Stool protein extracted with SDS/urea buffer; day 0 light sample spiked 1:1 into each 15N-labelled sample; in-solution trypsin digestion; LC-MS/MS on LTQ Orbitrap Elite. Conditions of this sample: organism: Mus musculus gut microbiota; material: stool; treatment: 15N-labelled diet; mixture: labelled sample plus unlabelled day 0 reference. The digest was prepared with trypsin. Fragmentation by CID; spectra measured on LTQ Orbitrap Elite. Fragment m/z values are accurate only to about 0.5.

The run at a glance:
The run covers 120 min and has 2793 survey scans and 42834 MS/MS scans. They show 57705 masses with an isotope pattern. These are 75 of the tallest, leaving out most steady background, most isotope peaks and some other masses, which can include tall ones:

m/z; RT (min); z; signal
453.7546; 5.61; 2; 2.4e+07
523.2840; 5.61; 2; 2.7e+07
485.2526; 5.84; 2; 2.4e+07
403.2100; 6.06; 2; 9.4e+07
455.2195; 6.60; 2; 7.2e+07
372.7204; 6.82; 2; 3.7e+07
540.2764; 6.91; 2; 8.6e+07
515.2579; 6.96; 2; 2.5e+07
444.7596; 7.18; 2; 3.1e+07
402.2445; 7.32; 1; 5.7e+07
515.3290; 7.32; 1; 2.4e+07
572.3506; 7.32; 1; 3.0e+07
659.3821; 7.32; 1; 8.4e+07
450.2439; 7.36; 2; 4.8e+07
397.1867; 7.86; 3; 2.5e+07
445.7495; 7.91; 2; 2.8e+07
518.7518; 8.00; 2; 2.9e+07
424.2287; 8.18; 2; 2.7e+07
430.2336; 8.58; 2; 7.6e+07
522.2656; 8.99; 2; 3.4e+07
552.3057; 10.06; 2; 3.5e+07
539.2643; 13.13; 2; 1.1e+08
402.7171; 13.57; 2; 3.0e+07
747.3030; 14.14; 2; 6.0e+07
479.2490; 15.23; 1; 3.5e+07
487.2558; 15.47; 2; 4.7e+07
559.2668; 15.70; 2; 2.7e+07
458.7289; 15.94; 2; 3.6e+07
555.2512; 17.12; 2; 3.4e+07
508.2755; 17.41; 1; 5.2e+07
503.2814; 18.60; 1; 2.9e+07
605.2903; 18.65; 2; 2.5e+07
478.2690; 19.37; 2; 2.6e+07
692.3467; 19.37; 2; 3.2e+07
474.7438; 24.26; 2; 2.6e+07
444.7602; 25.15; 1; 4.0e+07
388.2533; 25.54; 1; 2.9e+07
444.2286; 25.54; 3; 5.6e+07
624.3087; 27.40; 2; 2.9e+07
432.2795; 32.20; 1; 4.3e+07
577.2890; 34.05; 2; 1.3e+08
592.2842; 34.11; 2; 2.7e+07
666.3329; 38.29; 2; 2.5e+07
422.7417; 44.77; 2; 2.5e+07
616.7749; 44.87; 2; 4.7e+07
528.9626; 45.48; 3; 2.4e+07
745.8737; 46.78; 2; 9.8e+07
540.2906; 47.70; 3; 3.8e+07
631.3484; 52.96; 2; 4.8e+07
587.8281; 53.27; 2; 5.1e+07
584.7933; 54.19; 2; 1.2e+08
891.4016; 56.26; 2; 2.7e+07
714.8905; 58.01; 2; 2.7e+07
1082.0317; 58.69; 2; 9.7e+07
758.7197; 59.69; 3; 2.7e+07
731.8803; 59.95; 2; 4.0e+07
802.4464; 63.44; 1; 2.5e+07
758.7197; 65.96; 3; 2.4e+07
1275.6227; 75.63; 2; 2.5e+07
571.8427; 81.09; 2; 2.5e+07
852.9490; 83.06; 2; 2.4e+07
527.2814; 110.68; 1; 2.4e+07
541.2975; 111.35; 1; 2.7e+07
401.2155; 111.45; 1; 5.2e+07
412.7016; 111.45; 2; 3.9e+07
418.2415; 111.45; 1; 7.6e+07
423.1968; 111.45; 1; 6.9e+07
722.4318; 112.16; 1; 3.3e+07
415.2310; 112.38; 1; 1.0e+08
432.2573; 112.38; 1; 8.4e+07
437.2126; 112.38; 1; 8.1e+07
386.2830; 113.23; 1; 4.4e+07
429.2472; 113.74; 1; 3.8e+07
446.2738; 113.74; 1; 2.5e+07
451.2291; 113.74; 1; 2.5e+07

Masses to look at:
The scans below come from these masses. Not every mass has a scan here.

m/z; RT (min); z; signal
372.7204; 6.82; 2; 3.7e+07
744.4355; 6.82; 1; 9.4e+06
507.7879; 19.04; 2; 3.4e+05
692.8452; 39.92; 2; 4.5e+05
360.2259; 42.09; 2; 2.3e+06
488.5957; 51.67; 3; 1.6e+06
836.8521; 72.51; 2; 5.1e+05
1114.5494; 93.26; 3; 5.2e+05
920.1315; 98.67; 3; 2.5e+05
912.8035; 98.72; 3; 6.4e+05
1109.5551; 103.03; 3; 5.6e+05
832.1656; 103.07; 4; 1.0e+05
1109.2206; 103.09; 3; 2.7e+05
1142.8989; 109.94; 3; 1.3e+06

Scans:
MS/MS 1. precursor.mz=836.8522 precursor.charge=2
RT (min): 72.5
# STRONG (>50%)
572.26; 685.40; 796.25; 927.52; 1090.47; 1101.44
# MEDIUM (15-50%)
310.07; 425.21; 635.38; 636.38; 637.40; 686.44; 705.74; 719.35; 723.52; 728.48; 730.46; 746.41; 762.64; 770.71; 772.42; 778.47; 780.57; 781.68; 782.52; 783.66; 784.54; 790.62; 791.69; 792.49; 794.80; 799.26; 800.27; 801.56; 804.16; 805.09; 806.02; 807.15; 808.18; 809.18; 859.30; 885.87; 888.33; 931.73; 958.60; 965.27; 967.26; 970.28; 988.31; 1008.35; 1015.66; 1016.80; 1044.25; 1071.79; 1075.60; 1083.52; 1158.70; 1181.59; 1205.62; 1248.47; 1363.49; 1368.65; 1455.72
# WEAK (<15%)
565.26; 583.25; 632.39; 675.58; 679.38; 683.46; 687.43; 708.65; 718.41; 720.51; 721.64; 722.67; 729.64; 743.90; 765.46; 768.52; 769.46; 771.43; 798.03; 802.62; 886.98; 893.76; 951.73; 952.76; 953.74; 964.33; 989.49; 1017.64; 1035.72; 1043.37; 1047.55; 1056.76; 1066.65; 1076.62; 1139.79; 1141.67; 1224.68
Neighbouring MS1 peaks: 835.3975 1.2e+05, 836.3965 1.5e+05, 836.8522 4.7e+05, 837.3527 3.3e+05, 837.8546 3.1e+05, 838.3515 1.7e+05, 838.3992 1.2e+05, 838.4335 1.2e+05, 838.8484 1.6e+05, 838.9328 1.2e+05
Annotation: {"y3": 310.07, "y4": 425.21, "y5": 572.26, "y6": 685.40, "y8": 927.52, "y9": 1090.47, "y10": 1205.62, "y11": 1368.65, "y12": 1455.72, "b5": 583.25, "b6": 746.41, "b7": 859.30, "b8": 988.31, "b9": 1101.44, "b10": 1248.47, "b11": 1363.49, "b5-H2O": 565.26, "b8-H2O": 970.28, "b9-H2O": 1083.52, "y12^2 or b6-H2O": 728.48, "y6 M+1": 686.44, "b8 M+1": 989.49}
Peptide: GC[+57.0215]SYDYIEIFDGPH (firm)

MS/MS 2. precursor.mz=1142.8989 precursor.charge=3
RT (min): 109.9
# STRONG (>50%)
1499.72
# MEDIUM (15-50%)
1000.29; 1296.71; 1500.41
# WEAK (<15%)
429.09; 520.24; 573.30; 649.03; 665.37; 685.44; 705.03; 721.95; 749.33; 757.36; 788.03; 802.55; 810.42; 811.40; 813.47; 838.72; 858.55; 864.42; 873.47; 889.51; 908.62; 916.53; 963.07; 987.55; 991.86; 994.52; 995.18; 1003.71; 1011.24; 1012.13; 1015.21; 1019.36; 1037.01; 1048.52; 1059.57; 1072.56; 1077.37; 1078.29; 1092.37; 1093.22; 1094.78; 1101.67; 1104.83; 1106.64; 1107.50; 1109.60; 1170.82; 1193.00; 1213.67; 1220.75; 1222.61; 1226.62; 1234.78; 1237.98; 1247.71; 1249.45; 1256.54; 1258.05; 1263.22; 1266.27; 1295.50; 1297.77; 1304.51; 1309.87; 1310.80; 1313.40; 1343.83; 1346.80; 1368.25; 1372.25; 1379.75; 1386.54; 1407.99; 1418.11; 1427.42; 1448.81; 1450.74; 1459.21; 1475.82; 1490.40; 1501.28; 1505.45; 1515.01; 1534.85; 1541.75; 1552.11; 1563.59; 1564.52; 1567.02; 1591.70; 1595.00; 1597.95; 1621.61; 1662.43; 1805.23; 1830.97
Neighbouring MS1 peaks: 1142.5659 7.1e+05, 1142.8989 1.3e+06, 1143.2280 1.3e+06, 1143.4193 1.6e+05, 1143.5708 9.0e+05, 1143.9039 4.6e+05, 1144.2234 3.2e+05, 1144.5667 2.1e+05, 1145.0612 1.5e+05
Annotation: {"y5": 665.37, "y7": 873.47, "y8": 987.55, "y11": 1296.71, "y14^2": 813.47, "y17^2": 963.07, "y19^2": 1092.37, "y22^2": 1256.54, "y24^2": 1386.54, "y25^2": 1450.74, "y26^2": 1499.72, "y26^3": 1000.29, "b4": 429.09, "y26-H2O^2": 1490.40, "b11-NH3": 1226.62, "y23-NH3^2 or b24-NH3^2": 1304.51, "y11 M+1": 1297.77}
Peptide: NANEPEFLQTVEEVLSSLEPVINAHPEYEK at M+1 (tentative); NANEPEFLQ[+0.9840]TVEEVLSSLEPVINAHPEYEK (speculative); NANEPEFLQTVEEVLSSLEPVIN[+0.9840]AHPEYEK (speculative); NAN[+0.9840]EPEFLQTVEEVLSSLEPVINAHPEYEK (speculative)

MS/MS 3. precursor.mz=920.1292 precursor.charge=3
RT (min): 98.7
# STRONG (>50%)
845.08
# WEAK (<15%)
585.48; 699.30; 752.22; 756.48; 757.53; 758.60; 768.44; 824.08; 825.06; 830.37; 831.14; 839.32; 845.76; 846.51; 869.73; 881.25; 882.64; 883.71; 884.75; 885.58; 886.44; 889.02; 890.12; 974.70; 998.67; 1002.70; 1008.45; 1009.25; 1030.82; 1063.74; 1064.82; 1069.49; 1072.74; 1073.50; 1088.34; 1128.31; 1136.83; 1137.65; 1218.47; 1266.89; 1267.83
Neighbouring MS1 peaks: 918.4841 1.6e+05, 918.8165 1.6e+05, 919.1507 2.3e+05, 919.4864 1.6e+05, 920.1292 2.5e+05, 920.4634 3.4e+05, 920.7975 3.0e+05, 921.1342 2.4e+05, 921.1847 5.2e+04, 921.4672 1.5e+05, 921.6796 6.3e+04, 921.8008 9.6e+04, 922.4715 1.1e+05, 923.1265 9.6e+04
Annotation: {"y7": 756.48, "y8": 885.58, "y19^2": 1072.74, "y20^2": 1136.83, "y22^2": 1266.89, "b14^2": 845.08, "b15^2": 881.25, "y7 M+1": 757.53, "y8 M+1": 886.44}
Peptide: ILPYQQGDFEALYEALEGNPVTIR with a sodium ion in place of a proton (+21.982 Da) (unlocalised) (tentative)

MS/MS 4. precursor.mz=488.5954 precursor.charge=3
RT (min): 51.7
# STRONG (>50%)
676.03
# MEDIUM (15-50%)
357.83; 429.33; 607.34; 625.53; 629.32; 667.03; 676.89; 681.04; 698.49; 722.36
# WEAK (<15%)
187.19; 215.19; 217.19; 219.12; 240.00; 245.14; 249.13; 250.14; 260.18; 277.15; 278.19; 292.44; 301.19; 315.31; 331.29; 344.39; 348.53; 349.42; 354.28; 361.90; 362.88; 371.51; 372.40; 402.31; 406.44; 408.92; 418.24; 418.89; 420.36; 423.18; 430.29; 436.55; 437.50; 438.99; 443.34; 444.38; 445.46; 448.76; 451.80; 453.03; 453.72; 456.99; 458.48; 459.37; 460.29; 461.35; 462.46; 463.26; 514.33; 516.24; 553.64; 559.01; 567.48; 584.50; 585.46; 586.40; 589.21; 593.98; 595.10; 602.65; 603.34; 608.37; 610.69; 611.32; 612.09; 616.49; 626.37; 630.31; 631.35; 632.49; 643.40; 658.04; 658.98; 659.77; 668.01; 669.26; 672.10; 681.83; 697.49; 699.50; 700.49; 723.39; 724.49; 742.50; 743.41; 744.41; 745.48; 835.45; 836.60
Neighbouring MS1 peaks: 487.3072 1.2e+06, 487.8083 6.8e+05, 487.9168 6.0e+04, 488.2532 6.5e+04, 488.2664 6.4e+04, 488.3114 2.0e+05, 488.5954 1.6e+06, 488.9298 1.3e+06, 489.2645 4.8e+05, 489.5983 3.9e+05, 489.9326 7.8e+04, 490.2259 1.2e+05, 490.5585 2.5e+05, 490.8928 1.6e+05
Annotation: {"y2": 260.18, "y3": 331.29, "y5": 607.34, "y6": 722.36, "y7": 835.45, "y10^2": 625.53, "y11^2": 676.03, "b2": 215.19, "b5": 629.32, "b6": 742.50, "b7^2": 429.33, "y11-H2O^2": 667.03, "b5-H2O": 611.32, "a2": 187.19, "y5 M+1": 608.37, "b5 M+1": 630.31, "y6 M+1": 723.39, "b6 M+1": 743.41, "y7 M+1": 836.60}
Peptide: LTREELDEFALK (firm)

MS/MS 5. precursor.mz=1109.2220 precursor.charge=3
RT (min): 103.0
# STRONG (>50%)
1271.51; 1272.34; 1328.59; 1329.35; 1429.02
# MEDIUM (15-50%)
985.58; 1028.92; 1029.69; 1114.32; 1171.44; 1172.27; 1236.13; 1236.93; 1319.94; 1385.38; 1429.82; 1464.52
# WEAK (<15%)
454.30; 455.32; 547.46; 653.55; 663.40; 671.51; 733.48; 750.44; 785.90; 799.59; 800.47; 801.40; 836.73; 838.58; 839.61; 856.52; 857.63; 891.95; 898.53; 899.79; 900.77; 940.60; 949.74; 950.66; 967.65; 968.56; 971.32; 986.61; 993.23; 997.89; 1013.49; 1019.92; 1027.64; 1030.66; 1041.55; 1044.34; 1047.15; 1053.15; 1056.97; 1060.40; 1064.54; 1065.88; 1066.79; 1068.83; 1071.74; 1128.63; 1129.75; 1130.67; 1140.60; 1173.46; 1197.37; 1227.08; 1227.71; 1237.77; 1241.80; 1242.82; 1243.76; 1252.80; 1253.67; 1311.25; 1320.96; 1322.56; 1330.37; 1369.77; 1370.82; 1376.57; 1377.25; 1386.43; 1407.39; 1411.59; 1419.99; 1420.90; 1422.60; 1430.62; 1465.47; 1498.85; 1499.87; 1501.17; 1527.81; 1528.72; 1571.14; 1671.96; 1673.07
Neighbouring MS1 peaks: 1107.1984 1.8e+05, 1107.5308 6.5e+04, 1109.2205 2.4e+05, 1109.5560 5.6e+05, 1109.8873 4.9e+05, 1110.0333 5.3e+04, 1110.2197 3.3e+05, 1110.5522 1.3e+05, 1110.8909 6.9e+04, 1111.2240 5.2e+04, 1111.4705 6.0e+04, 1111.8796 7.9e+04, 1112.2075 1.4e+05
Annotation: no ion series assigned
Peptide: unassigned

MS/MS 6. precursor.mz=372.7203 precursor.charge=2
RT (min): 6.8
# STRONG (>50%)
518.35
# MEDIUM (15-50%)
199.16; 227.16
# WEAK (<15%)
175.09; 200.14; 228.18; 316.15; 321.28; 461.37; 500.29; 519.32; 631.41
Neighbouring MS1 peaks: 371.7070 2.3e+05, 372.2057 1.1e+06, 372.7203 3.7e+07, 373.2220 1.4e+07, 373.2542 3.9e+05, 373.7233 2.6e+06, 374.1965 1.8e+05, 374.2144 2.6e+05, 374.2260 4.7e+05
Annotation: {"y1": 175.09, "y4": 461.37, "y5": 518.35, "b2": 227.16, "y5-H2O": 500.29, "a2": 199.16, "y5 M+1": 519.32}
Peptide: LIGSAQR (firm)

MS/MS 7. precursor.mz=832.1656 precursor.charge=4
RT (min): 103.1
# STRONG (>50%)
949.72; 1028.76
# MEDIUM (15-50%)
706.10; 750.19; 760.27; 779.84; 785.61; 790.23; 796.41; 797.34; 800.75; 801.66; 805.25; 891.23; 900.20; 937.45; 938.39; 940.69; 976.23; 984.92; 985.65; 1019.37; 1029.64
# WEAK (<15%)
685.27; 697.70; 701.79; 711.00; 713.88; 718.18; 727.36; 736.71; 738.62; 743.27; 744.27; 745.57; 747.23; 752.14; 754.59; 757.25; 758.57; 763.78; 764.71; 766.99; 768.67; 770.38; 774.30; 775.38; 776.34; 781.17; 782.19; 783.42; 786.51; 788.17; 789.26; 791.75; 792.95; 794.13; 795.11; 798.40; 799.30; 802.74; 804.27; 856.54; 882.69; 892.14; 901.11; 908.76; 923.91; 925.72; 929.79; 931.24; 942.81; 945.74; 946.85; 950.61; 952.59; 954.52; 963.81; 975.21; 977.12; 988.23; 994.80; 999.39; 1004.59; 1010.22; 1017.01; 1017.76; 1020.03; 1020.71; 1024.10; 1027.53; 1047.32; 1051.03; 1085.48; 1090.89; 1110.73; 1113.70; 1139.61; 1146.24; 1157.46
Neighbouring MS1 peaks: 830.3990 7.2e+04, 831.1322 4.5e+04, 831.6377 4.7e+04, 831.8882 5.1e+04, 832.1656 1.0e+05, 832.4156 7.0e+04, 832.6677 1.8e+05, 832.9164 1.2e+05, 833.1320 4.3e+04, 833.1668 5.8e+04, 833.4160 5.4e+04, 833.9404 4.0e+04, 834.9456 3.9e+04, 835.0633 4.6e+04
Annotation: {"y8": 1027.53, "y14^2": 785.61, "y16^2": 900.20, "y17^2": 949.72, "y19^2": 1028.76, "y21^2": 1113.70, "b12": 1157.46}
Peptide: GLTQASLN[+0.9840]AQDGISAVQTAEGALTEVHDMLQR (tentative); GLTQASLNAQ[+0.9840]DGISAVQTAEGALTEVHDMLQR (speculative); GLTQ[+0.9840]ASLNAQDGISAVQTAEGALTEVHDMLQR (speculative); GLTQASLNAQDGISAVQ[+0.9840]TAEGALTEVHDMLQR (speculative)

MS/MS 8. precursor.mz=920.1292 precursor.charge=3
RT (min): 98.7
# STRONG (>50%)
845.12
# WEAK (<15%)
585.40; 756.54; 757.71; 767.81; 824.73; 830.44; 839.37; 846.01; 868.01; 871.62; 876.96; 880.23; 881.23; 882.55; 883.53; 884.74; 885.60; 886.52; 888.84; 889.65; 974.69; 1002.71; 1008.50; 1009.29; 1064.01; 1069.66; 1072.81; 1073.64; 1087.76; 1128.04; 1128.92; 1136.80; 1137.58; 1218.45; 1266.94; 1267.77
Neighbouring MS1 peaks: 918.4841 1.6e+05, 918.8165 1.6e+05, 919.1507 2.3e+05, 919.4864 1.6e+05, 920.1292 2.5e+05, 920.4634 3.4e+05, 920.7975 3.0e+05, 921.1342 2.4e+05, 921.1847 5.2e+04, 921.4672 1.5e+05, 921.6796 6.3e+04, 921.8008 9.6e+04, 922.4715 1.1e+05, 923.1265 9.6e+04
Annotation: {"y7": 756.54, "y8": 885.60, "y18^2": 1008.50, "y19^2": 1072.81, "y21^2": 1218.45, "y22^2": 1266.94, "b14^2": 845.12, "b15^2": 881.23, "y7 M+1": 757.71, "y8 M+1": 886.52}
Peptide: ILPYQQGDFEALYEALEGNPVTIR plus a sodium ion in place of a proton (+21.982 Da), site not determined (tentative)

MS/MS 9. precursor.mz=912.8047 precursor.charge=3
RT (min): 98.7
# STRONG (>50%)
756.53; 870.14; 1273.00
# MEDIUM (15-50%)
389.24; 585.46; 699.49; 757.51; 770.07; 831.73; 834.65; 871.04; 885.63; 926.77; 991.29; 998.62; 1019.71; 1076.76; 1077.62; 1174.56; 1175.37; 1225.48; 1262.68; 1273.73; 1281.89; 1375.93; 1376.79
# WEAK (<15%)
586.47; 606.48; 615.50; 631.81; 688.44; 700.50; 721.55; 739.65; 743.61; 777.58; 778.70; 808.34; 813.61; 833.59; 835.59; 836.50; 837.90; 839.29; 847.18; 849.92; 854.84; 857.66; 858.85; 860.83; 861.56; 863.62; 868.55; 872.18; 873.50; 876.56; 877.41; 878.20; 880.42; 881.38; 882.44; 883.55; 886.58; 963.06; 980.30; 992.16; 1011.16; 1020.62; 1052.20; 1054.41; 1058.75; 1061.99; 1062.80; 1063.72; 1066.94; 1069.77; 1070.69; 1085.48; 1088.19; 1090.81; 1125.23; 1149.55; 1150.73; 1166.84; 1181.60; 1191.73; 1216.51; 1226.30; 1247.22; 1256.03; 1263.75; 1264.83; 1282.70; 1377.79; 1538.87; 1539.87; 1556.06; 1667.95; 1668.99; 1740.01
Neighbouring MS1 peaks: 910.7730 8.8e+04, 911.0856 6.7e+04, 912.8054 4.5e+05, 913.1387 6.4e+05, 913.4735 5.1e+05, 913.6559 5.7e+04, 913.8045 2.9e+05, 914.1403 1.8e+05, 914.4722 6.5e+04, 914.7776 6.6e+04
Annotation: {"y3": 389.24, "y5": 585.46, "y6": 699.49, "y7": 756.53, "y8": 885.63, "y9": 998.62, "y10": 1069.77, "b5": 615.50, "b6": 743.61, "b10": 1191.73, "b11": 1262.68, "b12^2": 688.44, "b13": 1538.87, "b13^2": 770.07, "b14": 1667.95, "b14^2": 834.65, "b15^2": 870.14, "b16^2": 926.77, "b17^2": 991.29, "b18^2": 1019.71, "b19^2": 1076.76, "b20^2": 1125.23, "b22^2": 1225.48, "b23^2": 1281.89, "y8-NH3": 868.55, "b23-H2O^2": 1273.00, "b21^2 or b10-NH3": 1174.56, "y5 M+1": 586.47, "y6 M+1": 700.50, "y7 M+1": 757.51, "y8 M+1": 886.58, "b11 M+1": 1263.75, "b13 M+1": 1539.87, "b14 M+1": 1668.99}
Peptide: ILPYQQGDFEALYEALEGNPVTIR (firm)

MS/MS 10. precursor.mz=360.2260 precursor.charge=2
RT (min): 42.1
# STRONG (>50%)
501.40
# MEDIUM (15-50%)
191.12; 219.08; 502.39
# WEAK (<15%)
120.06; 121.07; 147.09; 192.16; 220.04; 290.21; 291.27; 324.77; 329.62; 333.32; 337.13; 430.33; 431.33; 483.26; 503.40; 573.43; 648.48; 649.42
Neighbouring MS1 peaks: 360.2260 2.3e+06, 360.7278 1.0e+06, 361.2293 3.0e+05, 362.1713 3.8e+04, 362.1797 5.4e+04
Annotation: {"y5": 501.40, "y6": 648.48, "y6^2": 324.77, "b2": 219.08, "b6": 573.43, "a2": 191.12, "F immonium": 120.06, "y5 M+1": 502.39, "y6 M+1": 649.42}
Peptide: AFGALLK (tentative)

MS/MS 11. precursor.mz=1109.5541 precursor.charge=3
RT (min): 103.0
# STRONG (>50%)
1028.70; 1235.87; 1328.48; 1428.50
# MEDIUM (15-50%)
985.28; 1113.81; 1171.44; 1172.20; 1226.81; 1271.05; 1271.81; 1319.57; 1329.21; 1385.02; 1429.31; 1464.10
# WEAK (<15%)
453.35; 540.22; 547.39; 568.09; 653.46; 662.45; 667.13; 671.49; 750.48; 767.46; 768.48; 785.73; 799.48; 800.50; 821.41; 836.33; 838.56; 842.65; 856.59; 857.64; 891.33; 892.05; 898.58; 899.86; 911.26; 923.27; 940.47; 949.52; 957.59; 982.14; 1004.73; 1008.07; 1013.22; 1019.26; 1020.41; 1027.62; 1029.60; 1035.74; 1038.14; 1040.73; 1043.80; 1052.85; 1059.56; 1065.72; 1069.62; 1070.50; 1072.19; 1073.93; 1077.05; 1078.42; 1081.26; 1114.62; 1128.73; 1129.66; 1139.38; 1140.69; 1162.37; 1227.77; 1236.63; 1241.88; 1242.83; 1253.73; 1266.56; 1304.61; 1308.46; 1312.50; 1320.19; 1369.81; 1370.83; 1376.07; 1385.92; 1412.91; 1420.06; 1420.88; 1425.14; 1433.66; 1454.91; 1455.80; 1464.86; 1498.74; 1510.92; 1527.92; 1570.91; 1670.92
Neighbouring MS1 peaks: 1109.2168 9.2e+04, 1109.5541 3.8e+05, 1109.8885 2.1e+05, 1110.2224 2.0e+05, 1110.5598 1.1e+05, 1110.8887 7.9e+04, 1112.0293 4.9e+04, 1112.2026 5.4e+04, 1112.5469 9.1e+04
Annotation: {"y4": 547.39, "y5": 662.45, "y6": 799.48, "y7": 898.58, "y8": 1027.62, "y9": 1128.73, "y12": 1369.81, "y13": 1498.74, "y15": 1670.92, "y18^2": 985.28, "y19^2": 1028.70, "y21^2": 1113.81, "y22^2": 1171.44, "y23^2": 1235.87, "y24^2": 1271.05, "y25^2": 1328.48, "y26^2": 1385.02, "y27^2": 1428.50, "y28^2": 1464.10, "y29^2": 1527.92, "y30^3": 1052.85, "b7": 671.49, "b9": 856.59, "y23-H2O^2": 1226.81, "y25-H2O^2 or y25-NH3^2": 1319.57, "y6 M+1": 800.50, "y9 M+1": 1129.66, "y12 M+1": 1370.83}
Peptide: GLTQASLNAQDGISAVQ[+0.9840]TAEGALTEVHDMLQR at M+1 (tentative); GLTQASLNAQ[+0.9840]DGISAVQTAEGALTEVHDMLQR at M+1 (speculative)

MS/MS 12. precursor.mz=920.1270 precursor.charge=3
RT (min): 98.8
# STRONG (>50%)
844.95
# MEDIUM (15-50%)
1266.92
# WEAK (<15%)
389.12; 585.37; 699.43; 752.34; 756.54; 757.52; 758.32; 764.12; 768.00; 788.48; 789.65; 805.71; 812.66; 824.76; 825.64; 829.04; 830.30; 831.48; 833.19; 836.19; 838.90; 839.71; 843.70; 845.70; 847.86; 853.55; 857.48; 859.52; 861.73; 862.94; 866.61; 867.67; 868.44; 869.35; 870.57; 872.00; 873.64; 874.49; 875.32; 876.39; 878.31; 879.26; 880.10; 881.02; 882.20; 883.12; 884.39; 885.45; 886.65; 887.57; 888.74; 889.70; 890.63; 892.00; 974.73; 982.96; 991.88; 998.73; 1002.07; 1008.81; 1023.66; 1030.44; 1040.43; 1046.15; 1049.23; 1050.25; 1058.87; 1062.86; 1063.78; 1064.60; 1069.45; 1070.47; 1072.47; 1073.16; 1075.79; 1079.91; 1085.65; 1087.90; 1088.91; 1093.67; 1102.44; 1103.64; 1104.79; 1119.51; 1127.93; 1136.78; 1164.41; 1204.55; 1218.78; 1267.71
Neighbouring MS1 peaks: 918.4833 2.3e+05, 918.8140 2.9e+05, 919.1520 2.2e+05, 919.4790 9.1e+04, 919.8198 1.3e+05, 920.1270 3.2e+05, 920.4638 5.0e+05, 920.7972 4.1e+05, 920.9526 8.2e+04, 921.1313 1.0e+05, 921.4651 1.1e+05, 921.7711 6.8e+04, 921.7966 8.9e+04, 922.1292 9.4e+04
Annotation: {"y7": 756.54, "y8": 885.45, "y18^2": 1008.81, "y19^2": 1072.47, "y20^2": 1136.78, "y22^2": 1266.92, "b14^2": 844.95, "b15^2": 881.02, "b17^2": 1002.07, "y7 M+1": 757.52}
Peptide: ILPYQQGDFEALYEALEGNPVTIR with a sodium ion in place of a proton (+21.982 Da); the site is not settled (tentative)

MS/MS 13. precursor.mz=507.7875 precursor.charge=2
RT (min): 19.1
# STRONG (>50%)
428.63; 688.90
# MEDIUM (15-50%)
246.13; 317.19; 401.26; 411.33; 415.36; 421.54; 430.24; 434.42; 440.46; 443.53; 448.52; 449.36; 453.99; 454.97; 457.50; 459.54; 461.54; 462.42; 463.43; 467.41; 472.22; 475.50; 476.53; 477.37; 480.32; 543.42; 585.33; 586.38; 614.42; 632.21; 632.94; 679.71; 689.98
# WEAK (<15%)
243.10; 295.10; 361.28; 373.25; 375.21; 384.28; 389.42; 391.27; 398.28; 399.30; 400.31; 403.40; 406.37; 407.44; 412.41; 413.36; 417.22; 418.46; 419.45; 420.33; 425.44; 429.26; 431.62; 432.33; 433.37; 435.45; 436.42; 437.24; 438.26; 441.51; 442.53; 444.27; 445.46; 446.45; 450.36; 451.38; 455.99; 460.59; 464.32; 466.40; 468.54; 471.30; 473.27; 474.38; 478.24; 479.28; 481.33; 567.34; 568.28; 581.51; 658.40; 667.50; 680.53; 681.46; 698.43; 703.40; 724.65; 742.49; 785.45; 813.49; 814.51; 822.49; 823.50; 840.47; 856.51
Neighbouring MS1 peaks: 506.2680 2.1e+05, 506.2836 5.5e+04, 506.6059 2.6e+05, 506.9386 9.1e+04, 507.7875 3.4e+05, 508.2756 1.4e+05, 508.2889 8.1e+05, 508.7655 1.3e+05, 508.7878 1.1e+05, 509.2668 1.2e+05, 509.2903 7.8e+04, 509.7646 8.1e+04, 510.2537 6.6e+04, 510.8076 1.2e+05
Annotation: {"y2": 246.13, "y3": 317.19, "y4": 430.24, "y5": 543.42, "y6": 614.42, "y7": 742.49, "y8": 856.51, "y8^2": 428.63, "b4": 401.26, "b5": 472.22, "b6": 585.33, "b7": 698.43, "b9": 840.47, "b6-H2O": 567.34, "b6-NH3": 568.28, "b9-H2O": 822.49, "a4": 373.25, "b5 M+1": 473.27}
Peptide: SANQALLAAR (firm)

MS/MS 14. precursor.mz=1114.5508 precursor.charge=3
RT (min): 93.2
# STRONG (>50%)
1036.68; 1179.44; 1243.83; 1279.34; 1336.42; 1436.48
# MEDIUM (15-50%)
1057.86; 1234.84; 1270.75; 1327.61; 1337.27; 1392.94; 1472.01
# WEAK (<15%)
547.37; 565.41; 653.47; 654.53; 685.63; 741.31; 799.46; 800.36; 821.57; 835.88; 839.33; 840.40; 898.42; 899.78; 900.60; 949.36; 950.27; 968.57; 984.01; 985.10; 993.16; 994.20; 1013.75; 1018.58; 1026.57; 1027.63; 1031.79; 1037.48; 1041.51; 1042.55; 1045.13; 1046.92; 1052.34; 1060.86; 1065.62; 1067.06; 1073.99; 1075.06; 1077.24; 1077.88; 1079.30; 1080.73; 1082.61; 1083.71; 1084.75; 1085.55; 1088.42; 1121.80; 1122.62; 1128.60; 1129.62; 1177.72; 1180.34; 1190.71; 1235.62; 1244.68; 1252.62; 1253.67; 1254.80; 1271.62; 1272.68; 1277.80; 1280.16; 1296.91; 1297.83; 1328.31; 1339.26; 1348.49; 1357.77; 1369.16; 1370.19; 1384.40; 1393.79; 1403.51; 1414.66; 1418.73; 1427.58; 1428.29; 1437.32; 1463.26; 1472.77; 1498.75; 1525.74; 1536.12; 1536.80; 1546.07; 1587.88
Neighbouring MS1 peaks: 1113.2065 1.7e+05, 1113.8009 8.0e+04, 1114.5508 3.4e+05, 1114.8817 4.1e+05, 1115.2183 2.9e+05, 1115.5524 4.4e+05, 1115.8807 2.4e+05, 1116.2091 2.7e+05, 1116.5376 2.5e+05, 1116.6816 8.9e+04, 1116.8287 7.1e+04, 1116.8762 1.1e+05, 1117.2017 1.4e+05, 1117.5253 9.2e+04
Annotation: {"y19^2": 1036.68, "y21^2": 1121.80, "y22^2": 1179.44, "y23^2": 1243.83, "y24^2": 1279.34, "y25^2": 1336.42, "y26^2": 1392.94, "y27^2": 1436.48, "y28^2": 1472.01, "y30^3": 1057.86, "b15": 1427.58, "b22^2": 1042.55, "y6-NH3": 799.46, "y7-NH3": 898.42, "y23-H2O^2": 1234.84, "a12 or y9-NH3": 1128.60, "y25-NH3^2 or y25-H2O^2": 1327.61, "y6-NH3 M+1": 800.36}
Peptide: GLTQASLNAQDGISAVQTAEGALTEVHDM[+15.9949]LQ[+0.9840]R (tentative); GLTQASLNAQ[+0.9840]DGISAVQTAEGALTEVHDM[+15.9949]LQR (speculative)

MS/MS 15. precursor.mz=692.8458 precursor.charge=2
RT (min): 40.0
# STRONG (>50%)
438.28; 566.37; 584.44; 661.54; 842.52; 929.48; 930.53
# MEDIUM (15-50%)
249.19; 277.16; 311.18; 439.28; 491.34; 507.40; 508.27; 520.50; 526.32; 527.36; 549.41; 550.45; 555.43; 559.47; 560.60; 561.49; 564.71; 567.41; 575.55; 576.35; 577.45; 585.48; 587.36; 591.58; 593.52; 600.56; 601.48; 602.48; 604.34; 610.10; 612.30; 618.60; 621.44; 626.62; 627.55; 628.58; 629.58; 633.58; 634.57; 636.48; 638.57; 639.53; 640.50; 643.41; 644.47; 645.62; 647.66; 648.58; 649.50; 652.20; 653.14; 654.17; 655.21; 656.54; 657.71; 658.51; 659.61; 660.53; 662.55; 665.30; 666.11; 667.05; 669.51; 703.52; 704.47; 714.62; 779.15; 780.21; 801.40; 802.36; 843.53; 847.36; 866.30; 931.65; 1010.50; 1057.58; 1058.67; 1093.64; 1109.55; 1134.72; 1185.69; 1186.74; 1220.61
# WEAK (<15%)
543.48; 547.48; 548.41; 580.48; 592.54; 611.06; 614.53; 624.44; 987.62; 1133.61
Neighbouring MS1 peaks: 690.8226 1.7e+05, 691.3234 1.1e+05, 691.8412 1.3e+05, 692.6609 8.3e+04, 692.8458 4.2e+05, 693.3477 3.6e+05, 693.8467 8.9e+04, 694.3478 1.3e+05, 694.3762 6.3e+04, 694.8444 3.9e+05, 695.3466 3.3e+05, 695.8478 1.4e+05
Annotation: {"y4": 438.28, "y5": 566.37, "y7": 842.52, "y8": 929.48, "y9": 1057.58, "y10": 1185.69, "y10^2": 593.52, "b3-NH3": 311.18, "b5-NH3": 526.32, "b7-H2O": 801.40, "b10-H2O": 1133.61, "b11-H2O": 1220.61, "y5 M+1": 567.41, "y7 M+1": 843.53, "y8 M+1": 930.53, "y9 M+1": 1058.67, "y10 M+1": 1186.74}
Peptide: QAQQSYLQGFSK (firm)

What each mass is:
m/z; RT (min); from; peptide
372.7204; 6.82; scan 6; LIGSAQR
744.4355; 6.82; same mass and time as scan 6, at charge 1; LIGSAQR
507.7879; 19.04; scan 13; SANQALLAAR
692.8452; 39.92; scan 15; QAQQSYLQGFSK
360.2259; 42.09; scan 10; AFGALLK (uncertain)
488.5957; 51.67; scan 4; LTREELDEFALK
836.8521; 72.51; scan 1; GC[+57.0215]SYDYIEIFDGPH
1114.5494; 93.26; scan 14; GLTQASLNAQDGISAVQTAEGALTEVHDM[+15.9949]LQ[+0.9840]R (uncertain)
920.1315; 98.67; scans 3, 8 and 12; ILPYQQGDFEALYEALEGNPVTIR plus a sodium ion in place of a proton (+21.982 Da), site not determined (only a guess)
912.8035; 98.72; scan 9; ILPYQQGDFEALYEALEGNPVTIR
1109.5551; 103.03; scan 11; GLTQASLNAQDGISAVQ[+0.9840]TAEGALTEVHDMLQR at M+1 (uncertain)
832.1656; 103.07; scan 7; GLTQASLN[+0.9840]AQDGISAVQTAEGALTEVHDMLQR (site uncertain)
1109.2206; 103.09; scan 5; unknown
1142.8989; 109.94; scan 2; NANEPEFLQTVEEVLSSLEPVINAHPEYEK at M+1 (uncertain)